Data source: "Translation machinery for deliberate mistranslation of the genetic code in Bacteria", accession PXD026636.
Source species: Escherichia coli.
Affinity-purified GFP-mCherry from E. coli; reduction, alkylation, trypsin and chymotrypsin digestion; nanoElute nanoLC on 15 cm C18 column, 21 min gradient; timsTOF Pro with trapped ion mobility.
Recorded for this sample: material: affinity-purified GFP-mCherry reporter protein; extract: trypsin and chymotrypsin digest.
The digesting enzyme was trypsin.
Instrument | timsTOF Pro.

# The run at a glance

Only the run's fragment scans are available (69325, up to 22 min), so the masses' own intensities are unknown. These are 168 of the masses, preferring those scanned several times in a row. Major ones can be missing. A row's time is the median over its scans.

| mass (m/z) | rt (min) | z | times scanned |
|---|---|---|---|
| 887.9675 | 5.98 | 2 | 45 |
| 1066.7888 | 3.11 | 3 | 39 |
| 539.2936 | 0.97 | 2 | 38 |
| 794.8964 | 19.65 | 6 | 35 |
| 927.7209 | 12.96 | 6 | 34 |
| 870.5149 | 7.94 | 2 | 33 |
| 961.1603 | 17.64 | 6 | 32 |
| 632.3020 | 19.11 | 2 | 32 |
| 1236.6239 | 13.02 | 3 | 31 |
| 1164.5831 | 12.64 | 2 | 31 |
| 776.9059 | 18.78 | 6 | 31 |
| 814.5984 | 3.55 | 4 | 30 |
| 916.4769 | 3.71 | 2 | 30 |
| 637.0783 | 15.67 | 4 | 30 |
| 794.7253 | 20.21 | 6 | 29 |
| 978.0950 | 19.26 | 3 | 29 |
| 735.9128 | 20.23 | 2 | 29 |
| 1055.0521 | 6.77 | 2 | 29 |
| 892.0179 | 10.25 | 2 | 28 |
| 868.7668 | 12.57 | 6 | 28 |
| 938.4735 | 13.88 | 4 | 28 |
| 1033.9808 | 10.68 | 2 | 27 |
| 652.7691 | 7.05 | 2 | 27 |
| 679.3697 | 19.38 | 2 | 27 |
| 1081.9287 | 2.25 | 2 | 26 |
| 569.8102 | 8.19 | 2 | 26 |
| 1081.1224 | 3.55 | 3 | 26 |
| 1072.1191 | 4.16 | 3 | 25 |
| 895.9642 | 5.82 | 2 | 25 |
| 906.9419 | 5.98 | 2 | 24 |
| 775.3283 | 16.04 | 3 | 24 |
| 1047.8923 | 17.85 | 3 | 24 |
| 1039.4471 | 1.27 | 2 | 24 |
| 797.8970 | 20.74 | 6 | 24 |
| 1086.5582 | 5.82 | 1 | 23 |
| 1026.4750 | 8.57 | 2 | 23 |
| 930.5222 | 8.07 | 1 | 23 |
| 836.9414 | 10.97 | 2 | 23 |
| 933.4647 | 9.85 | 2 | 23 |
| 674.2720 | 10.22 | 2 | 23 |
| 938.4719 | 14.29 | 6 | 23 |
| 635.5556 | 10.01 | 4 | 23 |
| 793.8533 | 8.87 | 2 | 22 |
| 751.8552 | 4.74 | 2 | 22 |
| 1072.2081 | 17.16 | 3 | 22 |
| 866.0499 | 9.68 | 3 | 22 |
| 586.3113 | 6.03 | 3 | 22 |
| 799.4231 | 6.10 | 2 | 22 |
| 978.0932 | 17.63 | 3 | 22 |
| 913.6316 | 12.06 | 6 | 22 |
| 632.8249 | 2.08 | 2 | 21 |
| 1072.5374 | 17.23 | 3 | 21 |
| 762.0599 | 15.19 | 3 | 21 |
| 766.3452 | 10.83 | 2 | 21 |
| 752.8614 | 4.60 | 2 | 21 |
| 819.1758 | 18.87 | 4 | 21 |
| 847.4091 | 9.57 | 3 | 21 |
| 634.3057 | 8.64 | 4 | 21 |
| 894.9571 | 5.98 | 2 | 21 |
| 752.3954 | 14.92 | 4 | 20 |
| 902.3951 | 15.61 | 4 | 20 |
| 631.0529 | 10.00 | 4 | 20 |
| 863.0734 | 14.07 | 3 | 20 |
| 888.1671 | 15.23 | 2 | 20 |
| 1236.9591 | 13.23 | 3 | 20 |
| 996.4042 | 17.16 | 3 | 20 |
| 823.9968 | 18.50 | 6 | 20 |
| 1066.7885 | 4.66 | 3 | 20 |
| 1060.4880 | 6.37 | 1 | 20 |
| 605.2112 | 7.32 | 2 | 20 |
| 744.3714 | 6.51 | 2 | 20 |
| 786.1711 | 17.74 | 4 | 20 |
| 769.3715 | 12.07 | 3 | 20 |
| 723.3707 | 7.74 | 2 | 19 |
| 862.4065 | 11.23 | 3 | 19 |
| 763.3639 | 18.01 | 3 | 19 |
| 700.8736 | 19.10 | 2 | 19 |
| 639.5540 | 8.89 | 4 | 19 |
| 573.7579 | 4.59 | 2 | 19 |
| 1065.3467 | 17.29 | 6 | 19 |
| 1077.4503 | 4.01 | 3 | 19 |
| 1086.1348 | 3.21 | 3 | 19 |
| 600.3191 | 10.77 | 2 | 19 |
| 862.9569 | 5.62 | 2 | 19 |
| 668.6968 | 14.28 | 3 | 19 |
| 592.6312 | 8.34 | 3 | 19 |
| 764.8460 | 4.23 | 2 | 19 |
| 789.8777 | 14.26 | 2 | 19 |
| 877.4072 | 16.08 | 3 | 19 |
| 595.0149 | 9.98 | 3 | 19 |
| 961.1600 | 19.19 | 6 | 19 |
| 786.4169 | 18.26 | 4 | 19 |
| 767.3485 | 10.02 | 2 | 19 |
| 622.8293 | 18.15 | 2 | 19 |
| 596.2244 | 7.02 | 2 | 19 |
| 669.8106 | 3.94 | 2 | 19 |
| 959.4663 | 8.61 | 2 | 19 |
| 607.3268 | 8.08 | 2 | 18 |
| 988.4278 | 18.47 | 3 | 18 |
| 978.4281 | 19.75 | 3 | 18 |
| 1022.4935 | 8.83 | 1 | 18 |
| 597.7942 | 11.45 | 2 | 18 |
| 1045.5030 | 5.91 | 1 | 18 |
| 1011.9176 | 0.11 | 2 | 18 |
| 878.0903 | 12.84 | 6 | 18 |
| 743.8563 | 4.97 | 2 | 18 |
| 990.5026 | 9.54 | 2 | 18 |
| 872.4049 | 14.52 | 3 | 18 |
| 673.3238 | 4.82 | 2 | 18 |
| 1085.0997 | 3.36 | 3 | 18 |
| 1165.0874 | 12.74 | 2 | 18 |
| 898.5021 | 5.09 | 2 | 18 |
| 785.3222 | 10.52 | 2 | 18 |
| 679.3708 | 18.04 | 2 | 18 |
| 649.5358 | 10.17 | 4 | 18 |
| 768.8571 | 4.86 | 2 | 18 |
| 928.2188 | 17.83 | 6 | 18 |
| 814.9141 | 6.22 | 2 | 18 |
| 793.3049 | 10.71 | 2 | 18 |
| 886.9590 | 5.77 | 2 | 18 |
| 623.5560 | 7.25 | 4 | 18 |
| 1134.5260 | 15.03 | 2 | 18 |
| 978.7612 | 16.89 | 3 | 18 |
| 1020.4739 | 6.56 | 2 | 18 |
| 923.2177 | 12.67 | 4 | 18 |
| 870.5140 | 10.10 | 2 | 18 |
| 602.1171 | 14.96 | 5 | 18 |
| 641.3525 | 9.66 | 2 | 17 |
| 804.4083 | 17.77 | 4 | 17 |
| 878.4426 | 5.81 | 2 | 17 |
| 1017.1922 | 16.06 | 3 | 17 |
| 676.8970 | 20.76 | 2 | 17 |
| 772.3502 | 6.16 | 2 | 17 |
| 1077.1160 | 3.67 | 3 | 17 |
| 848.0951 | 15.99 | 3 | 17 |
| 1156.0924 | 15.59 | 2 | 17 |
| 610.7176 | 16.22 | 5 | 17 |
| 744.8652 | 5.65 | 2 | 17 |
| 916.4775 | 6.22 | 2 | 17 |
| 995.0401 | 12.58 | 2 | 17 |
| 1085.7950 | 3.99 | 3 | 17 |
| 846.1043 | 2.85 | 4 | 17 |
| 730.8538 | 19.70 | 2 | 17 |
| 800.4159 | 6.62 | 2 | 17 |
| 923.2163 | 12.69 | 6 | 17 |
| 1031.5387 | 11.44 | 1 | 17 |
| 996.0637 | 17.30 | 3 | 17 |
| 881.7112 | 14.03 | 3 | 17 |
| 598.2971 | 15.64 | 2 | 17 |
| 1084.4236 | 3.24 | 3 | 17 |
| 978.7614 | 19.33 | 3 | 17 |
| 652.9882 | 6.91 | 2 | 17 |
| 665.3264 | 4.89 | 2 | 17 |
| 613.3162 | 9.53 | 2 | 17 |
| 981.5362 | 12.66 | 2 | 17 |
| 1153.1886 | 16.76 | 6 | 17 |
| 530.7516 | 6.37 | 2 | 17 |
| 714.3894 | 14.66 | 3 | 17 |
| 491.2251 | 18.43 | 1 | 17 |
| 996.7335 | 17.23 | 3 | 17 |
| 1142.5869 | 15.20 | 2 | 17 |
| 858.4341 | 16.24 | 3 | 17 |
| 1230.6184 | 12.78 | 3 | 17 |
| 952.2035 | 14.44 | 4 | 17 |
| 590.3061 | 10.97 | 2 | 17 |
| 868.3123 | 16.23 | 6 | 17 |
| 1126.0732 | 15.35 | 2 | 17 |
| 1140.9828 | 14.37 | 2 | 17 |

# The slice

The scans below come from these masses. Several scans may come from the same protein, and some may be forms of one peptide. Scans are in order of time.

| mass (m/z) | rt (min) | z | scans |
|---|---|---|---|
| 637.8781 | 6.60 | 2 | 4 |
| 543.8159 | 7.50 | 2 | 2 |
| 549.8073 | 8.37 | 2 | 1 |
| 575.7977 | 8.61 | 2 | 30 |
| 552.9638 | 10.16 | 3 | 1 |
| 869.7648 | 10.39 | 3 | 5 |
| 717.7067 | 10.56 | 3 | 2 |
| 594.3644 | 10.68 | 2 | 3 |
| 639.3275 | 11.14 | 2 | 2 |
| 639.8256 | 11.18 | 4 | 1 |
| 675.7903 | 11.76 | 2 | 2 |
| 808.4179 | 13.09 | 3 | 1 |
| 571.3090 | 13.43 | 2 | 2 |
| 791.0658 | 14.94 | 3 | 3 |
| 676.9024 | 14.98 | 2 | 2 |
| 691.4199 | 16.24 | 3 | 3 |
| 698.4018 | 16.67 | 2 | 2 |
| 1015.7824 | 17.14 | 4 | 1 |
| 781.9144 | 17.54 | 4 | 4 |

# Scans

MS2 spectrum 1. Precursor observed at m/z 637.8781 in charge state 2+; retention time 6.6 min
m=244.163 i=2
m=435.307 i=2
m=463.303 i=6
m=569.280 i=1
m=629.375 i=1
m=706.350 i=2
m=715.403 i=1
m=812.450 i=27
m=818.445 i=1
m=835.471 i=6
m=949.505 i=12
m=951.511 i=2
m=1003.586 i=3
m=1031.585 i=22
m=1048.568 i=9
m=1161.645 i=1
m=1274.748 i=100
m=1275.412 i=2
Assignment: LLVHPSTSPVPK [0.99]
From: Periplasmic oligopeptide-binding protein OppA (oppA, P23843)
Peak annotations:
* 244.163 = y2
* 435.307 = a4
* 463.303 = b4
* 629.375 = precursor-NH3²⁺
* 715.403 = y7
* 812.450 = y8
* 835.471 = b8
* 949.505 = y9
* 1003.586 = a10
* 1031.585 = b10
* 1048.568 = y10
* 1161.645 = y11
* 1274.748 = precursor

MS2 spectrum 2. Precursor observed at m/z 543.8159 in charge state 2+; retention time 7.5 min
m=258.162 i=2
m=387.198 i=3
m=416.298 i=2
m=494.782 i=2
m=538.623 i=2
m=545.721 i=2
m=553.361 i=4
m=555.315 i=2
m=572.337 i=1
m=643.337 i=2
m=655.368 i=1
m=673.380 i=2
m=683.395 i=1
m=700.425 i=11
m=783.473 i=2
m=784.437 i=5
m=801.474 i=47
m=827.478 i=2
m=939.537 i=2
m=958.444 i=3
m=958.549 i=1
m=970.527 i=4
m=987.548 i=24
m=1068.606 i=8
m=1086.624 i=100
Assignment: VWTFHLRK [0.99]
From: Periplasmic oligopeptide-binding protein OppA (oppA, P23843)
Peak annotations:
* 258.162 = a2
* 387.198 = b3
* 416.298 = y3
* 553.361 = y4
* 683.395 = y5-NH3
* 700.425 = y5
* 783.473 = y6-H2O
* 784.437 = y6-NH3
* 801.474 = y6
* 970.527 = y7-NH3
* 987.548 = y7
* 1086.624 = precursor

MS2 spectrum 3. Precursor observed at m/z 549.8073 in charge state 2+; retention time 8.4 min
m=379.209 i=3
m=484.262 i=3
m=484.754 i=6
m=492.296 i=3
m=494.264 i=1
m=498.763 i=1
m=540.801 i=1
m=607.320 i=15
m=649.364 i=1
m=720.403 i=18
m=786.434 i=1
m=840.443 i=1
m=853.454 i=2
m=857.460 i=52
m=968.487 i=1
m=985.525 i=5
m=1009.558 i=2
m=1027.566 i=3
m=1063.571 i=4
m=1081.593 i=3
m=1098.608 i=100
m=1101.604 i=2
Assignment: LQHIDFVRA [0.99]
From: Large ribosomal subunit protein bL25 (rplY, Q8XE69)
Peak annotations:
* 379.209 = b3
* 484.262 = y8-H2O²⁺
* 484.754 = y8-NH3²⁺
* 492.296 = b4
* 540.801 = precursor-H2O²⁺
* 607.320 = b5
* 720.403 = y6
* 840.443 = y7-NH3
* 853.454 = b7
* 857.460 = y7
* 968.487 = y8-NH3
* 985.525 = y8
* 1009.558 = b8
* 1098.608 = precursor

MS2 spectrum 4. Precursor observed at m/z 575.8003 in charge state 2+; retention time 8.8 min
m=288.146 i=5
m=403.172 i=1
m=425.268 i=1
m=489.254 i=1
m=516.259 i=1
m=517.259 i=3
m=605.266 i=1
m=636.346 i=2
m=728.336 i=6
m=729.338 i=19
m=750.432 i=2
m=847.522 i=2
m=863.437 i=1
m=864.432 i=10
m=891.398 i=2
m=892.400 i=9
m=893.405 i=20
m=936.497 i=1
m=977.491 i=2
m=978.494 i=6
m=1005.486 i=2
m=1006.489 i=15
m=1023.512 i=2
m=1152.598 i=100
Assignment: NTGMPQVYLK [0.40]
From: Negative regulator GrlR (Z5129, A0A9Q6Z9H2), if the peptide is right
Peak annotations:
* 728.336 = b7
* 891.398 = b8

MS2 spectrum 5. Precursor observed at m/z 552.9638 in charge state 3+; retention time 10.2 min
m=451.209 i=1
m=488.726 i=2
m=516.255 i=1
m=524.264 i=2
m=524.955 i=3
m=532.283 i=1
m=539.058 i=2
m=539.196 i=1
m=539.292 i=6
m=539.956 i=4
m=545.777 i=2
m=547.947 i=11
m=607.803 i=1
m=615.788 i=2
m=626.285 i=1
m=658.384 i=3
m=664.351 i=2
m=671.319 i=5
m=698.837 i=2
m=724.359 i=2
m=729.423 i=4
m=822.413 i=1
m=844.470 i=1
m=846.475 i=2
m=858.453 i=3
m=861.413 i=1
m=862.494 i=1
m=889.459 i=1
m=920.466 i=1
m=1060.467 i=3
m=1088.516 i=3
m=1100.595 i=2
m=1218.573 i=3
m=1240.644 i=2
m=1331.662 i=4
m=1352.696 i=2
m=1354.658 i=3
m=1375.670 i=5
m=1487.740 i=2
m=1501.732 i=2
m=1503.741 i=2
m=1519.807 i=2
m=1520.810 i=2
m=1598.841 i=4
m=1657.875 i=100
Assignment: HGDFTIKEAQLLER [0.90]
From: Macrodomain Ori protein (maoP, P0ADN4)
Peak annotations:
* 658.384 = y5
* 671.319 = b6
* 729.423 = y6
* 858.453 = y7
* 1240.644 = b11
* 1519.807 = y13
* 1520.810 = y13 13C

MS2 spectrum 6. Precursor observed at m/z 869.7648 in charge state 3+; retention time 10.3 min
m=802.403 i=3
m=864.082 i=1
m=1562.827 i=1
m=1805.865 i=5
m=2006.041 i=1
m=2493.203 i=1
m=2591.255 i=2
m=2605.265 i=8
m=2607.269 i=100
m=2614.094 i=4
Assignment: NN[Deamidated]GSEVQSLDPHKIEGVPESNISR [0.45]; N[Deamidated]NGSEVQSLDPHKIEGVPESNISR [0.05]
Localization is not certain.
From: Periplasmic oligopeptide-binding protein OppA (oppA, P23843), if the peptide is right
Peak annotations (best match):
* 802.403 = y7
* 864.082 = precursor-NH3³⁺
* 1562.827 = y14
* 1805.865 = b17
* 2006.041 = y18
* 2493.203 = y23
* 2607.269 = precursor

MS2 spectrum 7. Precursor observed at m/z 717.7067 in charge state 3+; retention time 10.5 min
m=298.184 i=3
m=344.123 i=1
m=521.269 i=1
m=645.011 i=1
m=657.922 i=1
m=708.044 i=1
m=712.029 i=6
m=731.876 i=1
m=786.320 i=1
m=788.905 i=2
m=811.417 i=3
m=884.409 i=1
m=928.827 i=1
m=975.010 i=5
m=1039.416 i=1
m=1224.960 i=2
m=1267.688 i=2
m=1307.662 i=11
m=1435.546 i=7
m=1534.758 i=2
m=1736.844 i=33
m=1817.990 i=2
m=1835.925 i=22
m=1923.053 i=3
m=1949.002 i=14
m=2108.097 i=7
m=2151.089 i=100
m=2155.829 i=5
Assignment: TTIVDSNLPVARPSWDHSR [0.90]
From: D-mannonate oxidoreductase (uxuB, P39160)
Peak annotations:
* 712.029 = precursor-NH3³⁺
* 811.417 = y14²⁺
* 884.409 = y7
* 975.010 = y17²⁺
* 1267.688 = b12
* 1307.662 = y11
* 1534.758 = y13
* 1736.844 = y15
* 1835.925 = y16
* 1949.002 = y17
* 2151.089 = precursor

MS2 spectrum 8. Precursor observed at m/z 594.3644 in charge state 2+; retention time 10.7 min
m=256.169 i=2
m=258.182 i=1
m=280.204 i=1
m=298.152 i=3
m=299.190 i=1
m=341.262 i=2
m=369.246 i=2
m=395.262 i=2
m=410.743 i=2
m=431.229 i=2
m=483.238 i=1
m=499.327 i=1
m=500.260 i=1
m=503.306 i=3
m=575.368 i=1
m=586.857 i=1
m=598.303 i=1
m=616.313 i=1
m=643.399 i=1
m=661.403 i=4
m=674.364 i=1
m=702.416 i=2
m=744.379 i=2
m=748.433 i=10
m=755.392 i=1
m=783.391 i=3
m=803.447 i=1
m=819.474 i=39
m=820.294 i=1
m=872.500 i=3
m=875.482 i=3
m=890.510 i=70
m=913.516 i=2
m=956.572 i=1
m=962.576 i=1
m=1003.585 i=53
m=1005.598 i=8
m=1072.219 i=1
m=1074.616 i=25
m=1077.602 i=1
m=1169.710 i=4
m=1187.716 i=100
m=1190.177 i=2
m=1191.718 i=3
Assignment: LAIAASSLWKK [0.99]
From: Periplasmic oligopeptide-binding protein OppA (oppA, P23843)
Peak annotations:
* 258.182 = y2-NH3
* 280.204 = b3-H2O
* 369.246 = b4
* 643.399 = y5-H2O
* 661.403 = y5
* 748.433 = y6
* 819.474 = y7
* 872.500 = y8-H2O
* 890.510 = y8
* 913.516 = b9
* 1003.585 = y9
* 1074.616 = y10
* 1187.716 = precursor

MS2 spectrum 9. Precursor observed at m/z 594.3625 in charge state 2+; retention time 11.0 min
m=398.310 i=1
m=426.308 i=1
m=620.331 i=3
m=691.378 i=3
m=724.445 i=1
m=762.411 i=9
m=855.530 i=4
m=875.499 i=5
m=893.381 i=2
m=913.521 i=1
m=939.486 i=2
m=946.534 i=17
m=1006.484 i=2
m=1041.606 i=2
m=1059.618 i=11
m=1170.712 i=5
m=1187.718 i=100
Assignment: KLAIAASSLWK [0.99]
From: Periplasmic oligopeptide-binding protein OppA (oppA, P23843)
Peak annotations:
* 398.310 = a4
* 426.308 = b4
* 620.331 = y5
* 691.378 = y6
* 762.411 = y7
* 855.530 = b9
* 875.499 = y8
* 946.534 = y9
* 1041.606 = b10
* 1059.618 = y10
* 1187.718 = precursor

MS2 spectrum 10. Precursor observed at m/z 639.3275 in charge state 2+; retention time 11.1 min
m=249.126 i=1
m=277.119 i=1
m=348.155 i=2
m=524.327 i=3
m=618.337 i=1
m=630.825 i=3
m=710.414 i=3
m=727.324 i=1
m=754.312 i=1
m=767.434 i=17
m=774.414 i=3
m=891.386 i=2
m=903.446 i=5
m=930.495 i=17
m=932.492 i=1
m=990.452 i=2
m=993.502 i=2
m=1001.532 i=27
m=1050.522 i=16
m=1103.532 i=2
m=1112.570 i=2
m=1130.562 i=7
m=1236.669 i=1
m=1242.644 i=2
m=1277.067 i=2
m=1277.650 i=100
Assignment: FEAYGWHVIR [0.99]
From: Transketolase 1 (tktA, P27302)
Peak annotations:
* 249.126 = a2
* 277.119 = b2
* 348.155 = b3
* 524.327 = y4
* 710.414 = y5
* 754.312 = b6
* 767.434 = y6
* 891.386 = b7
* 930.495 = y7
* 990.452 = b8
* 1001.532 = y8
* 1103.532 = b9
* 1112.570 = y9-H2O
* 1130.562 = y9
* 1277.650 = precursor

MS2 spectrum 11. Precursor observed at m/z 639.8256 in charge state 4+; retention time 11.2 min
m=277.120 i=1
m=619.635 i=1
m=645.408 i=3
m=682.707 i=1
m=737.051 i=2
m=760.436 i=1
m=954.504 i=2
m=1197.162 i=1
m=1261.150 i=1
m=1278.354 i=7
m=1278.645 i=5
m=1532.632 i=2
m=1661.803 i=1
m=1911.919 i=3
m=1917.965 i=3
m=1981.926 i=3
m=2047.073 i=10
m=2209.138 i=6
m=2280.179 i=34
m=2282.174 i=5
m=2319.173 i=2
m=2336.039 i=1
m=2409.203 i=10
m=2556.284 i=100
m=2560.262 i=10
Against scan 10, the neutral mass is about 1278.63 Da heavier. Recurring here: that scan's b2. Shifted by that mass: scan 10's y7 to 2209.138 (y19 here), y8 to 2280.179 (y20 here), y9 to 2409.203 (y21 here).
Assignment: FEAYGWHVIRDIDGHDAASIKR [0.90]
From: Transketolase 1 (tktA, P27302)
Peak annotations:
* 277.120 = b2
* 645.408 = y6
* 737.051 = y19³⁺
* 760.436 = y7
* 1278.645 = precursor²⁺
* 2209.138 = y19
* 2280.179 = y20
* 2409.203 = y21
* 2556.284 = precursor

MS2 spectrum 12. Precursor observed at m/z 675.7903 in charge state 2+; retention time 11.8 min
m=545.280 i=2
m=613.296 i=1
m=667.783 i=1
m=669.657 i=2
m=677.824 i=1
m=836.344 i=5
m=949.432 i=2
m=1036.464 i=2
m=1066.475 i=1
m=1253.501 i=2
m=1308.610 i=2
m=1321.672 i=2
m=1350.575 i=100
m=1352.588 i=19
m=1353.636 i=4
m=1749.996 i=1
Assignment: PGC[Carbamidomethyl]SLC[Carbamidomethyl]MGNQAR [0.90]
From: Aconitate hydratase B (acnB, P36683)
Peak annotations:
* 545.280 = y5
* 836.344 = y7
* 949.432 = y8
* 1036.464 = y9
* 1253.501 = y11
* 1350.575 = precursor

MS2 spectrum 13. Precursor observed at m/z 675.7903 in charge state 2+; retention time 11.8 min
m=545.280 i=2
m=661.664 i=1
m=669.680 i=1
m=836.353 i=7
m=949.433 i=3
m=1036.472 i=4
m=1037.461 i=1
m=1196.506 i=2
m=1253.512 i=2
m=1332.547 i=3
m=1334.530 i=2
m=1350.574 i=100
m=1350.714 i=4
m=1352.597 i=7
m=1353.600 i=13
The same precursor as scan 12 and at about the same time. Recurring here: that scan's y5, y7, y8, y9 and y11.
Assignment: PGC[Carbamidomethyl]SLC[Carbamidomethyl]MGNQAR [0.90]
From: Aconitate hydratase B (acnB, P36683)
Peak annotations:
* 545.280 = y5
* 836.353 = y7
* 949.433 = y8
* 1036.472 = y9
* 1196.506 = y10
* 1253.512 = y11
* 1350.574 = precursor

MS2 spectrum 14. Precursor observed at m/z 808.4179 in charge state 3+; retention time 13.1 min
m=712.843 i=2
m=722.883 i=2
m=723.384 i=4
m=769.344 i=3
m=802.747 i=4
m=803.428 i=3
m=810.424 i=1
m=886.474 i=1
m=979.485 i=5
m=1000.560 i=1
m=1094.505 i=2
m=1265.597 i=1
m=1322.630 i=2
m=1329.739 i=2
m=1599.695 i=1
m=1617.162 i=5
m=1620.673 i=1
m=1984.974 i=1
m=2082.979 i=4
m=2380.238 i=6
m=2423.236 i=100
Assignment: LVKPWVGGYTGK[Carbamyl]DPLDNTYTR [0.40]
From: Periplasmic oligopeptide-binding protein OppA (oppA, P23843), if the peptide is right
Peak annotations:
* 722.883 = b13²⁺
* 769.344 = y6
* 802.747 = precursor-NH3³⁺
* 979.485 = y8
* 1000.560 = b9
* 1094.505 = y9
* 1265.597 = y10
* 1322.630 = y11
* 1329.739 = b12
* 1984.974 = b18
* 2082.979 = y18
* 2423.236 = precursor

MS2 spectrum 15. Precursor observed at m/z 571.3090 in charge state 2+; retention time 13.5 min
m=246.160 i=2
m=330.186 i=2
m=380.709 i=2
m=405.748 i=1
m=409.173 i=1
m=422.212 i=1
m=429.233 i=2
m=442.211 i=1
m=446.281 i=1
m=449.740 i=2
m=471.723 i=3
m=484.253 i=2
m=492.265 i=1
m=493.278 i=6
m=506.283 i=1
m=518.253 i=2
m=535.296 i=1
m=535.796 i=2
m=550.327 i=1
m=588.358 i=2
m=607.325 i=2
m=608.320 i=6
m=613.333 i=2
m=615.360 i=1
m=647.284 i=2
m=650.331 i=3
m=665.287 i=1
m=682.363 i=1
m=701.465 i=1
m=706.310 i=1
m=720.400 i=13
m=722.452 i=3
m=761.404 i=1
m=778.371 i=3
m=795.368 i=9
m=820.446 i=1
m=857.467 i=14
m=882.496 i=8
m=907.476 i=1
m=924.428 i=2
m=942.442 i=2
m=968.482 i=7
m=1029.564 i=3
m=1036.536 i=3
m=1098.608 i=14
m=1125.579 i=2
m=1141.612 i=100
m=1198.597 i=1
Relative to scan 3, the neutral mass is about 43.00 Da heavier. Recurring here: scan 3's y6 and y7. Moved by the same mass: that scan's b3 to 422.212, b4 to 535.296, b5 to 650.331.
Assignment: [Carbamyl]-LQHIDFVRA [0.85]
From: Large ribosomal subunit protein bL25 (rplY, Q8XE69)
Peak annotations:
* 246.160 = y2
* 422.212 = b3
* 429.233 = y7²⁺
* 484.253 = y8-H2O²⁺
* 535.296 = b4
* 607.325 = y5
* 650.331 = b5
* 720.400 = y6
* 857.467 = y7
* 968.482 = y8-NH3
* 1141.612 = precursor

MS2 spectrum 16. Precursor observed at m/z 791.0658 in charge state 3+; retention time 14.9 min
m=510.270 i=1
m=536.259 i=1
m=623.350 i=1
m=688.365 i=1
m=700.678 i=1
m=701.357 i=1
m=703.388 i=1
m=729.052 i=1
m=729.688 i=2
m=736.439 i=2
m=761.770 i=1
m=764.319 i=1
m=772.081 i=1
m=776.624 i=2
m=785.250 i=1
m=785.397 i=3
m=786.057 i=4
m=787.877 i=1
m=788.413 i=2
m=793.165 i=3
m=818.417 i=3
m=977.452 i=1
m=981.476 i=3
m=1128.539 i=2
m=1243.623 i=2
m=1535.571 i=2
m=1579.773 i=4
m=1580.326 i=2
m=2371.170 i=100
Assignment: ALSHTLLMFDNFYDVEEKAK [0.90]
From: Aconitate hydratase B (acnB, P36683)
Peak annotations:
* 510.270 = b5
* 623.350 = b6
* 703.388 = y6
* 736.439 = b7
* 785.397 = precursor-NH3³⁺
* 818.417 = y7
* 981.476 = y8
* 1128.539 = y9
* 1243.623 = b11

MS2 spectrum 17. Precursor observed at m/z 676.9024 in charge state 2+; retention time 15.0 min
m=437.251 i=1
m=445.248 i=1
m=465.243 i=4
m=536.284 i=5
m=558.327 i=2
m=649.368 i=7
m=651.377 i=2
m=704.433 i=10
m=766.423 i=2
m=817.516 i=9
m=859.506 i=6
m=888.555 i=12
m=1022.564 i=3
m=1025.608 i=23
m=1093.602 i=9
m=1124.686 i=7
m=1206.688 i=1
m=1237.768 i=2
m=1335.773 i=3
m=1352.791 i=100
Assignment: DLVHAIPLYAIK [0.99]
From: Aconitate hydratase B (acnB, P36683)
Peak annotations:
* 437.251 = a4
* 445.248 = int PLYA
* 465.243 = b4
* 536.284 = b5
* 558.327 = int PLYAI
* 649.368 = b6
* 704.433 = y6
* 817.516 = y7
* 859.506 = b8
* 888.555 = y8
* 1022.564 = b9
* 1025.608 = y9
* 1093.602 = b10
* 1124.686 = y10
* 1206.688 = b11
* 1237.768 = y11
* 1352.791 = precursor

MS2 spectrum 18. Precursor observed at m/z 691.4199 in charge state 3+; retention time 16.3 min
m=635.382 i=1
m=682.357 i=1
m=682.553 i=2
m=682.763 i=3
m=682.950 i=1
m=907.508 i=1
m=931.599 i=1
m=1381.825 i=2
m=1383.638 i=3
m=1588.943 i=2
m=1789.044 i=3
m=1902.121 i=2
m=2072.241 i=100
Assignment: AVISLKDVDSIYKIPGLLK [0.60]
From: CTP synthase (pyrG, P0A7E7), if the peptide is right
Peak annotations:
* 931.599 = y8
* 1588.943 = y14
* 1789.044 = y16
* 1902.121 = y17
* 2072.241 = precursor

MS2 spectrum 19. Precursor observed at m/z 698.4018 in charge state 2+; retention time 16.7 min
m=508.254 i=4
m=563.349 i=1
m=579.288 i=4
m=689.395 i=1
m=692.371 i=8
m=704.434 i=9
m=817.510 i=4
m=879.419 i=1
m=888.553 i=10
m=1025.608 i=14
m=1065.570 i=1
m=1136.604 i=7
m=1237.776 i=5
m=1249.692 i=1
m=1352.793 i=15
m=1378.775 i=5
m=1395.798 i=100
Relative to scan 17, this peptide measures about 43.00 Da heavier. The peaks in common include scan 17's y6, y7, y8, y9 and y11. Shifted by that mass: scan 17's b4 to 508.254, b5 to 579.288, b6 to 692.371, b9 to 1065.570, b10 to 1136.604.
Assignment: [Carbamyl]-DLVHAIPLYAIK [0.75]
From: Aconitate hydratase B (acnB, P36683), if the peptide is right
Peak annotations:
* 508.254 = b4
* 579.288 = b5
* 689.395 = precursor-H2O²⁺
* 692.371 = b6
* 704.434 = y6
* 817.510 = y7
* 888.553 = y8
* 1025.608 = y9
* 1065.570 = b9
* 1136.604 = b10
* 1237.776 = y11
* 1249.692 = b11
* 1395.798 = precursor

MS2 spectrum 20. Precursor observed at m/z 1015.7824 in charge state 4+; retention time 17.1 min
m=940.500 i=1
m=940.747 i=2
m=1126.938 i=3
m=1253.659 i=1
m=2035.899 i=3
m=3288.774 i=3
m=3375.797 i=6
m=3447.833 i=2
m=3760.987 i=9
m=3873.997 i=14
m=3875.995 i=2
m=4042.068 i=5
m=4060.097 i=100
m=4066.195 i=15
Assignment: SVDPNTASPYASYLQYGHIAGIDEILEGKKPITDLGVK [0.60]
From: Periplasmic oligopeptide-binding protein OppA (oppA, P23843), if the peptide is right
Peak annotations:
* 940.500 = y35⁴⁺
* 940.747 = y35⁴⁺ 13C
* 1253.659 = y35³⁺
* 3288.774 = y30
* 3375.797 = y31
* 3873.997 = y36
* 4060.097 = precursor

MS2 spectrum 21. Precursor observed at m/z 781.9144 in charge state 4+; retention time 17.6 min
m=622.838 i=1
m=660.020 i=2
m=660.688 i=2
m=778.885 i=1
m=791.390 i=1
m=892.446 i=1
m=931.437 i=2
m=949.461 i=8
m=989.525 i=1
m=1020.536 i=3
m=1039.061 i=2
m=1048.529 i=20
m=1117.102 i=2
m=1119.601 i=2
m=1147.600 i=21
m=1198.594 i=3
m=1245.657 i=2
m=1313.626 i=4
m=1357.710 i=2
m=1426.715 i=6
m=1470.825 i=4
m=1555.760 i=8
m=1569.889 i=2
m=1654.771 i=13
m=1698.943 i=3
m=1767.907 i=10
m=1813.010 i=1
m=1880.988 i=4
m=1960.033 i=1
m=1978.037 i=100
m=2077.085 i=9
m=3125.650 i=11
Assignment: FPAIIYGGKEAPLAIELDHDK[Carbamyl]VMNIQAK [0.30]; FPAIIYGGKEAPLAIELDHDKVMNIQAK[Carbamyl] [0.05]
Localization is not certain.
From: Large ribosomal subunit protein bL25 (rplY, Q8XE69), if the peptide is right
Peak annotations (best match):
* 622.838 = b12²⁺
* 660.020 = y17³⁺
* 989.525 = y17²⁺
* 1767.907 = y15
* 1880.988 = y16
* 1960.033 = y17-H2O
* 1978.037 = y17

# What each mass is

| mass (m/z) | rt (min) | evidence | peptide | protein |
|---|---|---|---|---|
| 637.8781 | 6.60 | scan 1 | LLVHPSTSPVPK | oppA |
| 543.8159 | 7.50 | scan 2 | VWTFHLRK | oppA |
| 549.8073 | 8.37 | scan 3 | LQHIDFVRA | rplY |
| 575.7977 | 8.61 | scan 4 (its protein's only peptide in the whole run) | NTGMPQVYLK (only a guess) | Negative regulator GrlR (A0A9Q6Z9H2), if the peptide is right (rests on one peptide) |
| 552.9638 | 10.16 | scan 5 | HGDFTIKEAQLLER | maoP |
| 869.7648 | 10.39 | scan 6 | NN[Deamidated]GSEVQSLDPHKIEGVPESNISR (only a guess) | oppA, if the peptide is right |
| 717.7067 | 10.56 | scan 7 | TTIVDSNLPVARPSWDHSR | uxuB |
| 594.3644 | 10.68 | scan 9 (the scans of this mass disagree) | KLAIAASSLWK | oppA |
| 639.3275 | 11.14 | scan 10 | FEAYGWHVIR | tktA |
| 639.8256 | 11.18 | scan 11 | FEAYGWHVIRDIDGHDAASIKR | tktA |
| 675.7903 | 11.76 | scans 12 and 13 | PGC[Carbamidomethyl]SLC[Carbamidomethyl]MGNQAR | acnB |
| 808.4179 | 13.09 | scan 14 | LVKPWVGGYTGK[Carbamyl]DPLDNTYTR (only a guess) | oppA, if the peptide is right |
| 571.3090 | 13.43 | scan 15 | [Carbamyl]-LQHIDFVRA | rplY |
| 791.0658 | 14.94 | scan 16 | ALSHTLLMFDNFYDVEEKAK | acnB |
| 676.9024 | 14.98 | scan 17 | DLVHAIPLYAIK | acnB |
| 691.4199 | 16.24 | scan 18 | AVISLKDVDSIYKIPGLLK (uncertain) | pyrG, if the peptide is right |
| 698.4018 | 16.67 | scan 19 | [Carbamyl]-DLVHAIPLYAIK (uncertain) | acnB, if the peptide is right |
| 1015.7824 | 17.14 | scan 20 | SVDPNTASPYASYLQYGHIAGIDEILEGKKPITDLGVK (uncertain) | oppA, if the peptide is right |
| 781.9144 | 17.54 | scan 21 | FPAIIYGGKEAPLAIELDHDK[Carbamyl]VMNIQAK (only a guess) | rplY, if the peptide is right |

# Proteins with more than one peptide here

- Scans 1, 2, 8 and 9: 4 peptides of Periplasmic oligopeptide-binding protein OppA (oppA, P23843). These scans cover residues 97-104, 184-195 and 399-410 of its 543 residues. Scans 6, 14 and 20 may belong here too.
- Scans 10 and 11: 2 peptides of Transketolase 1 (tktA, P27302). These scans cover residues 205-226 of its 663 residues.
- Scans 12, 13, 16 and 17: 3 peptides of Aconitate hydratase B (acnB, P36683). These scans cover residues 118-137, 548-559 and 767-778 of its 865 residues. Scan 19 may belong here too.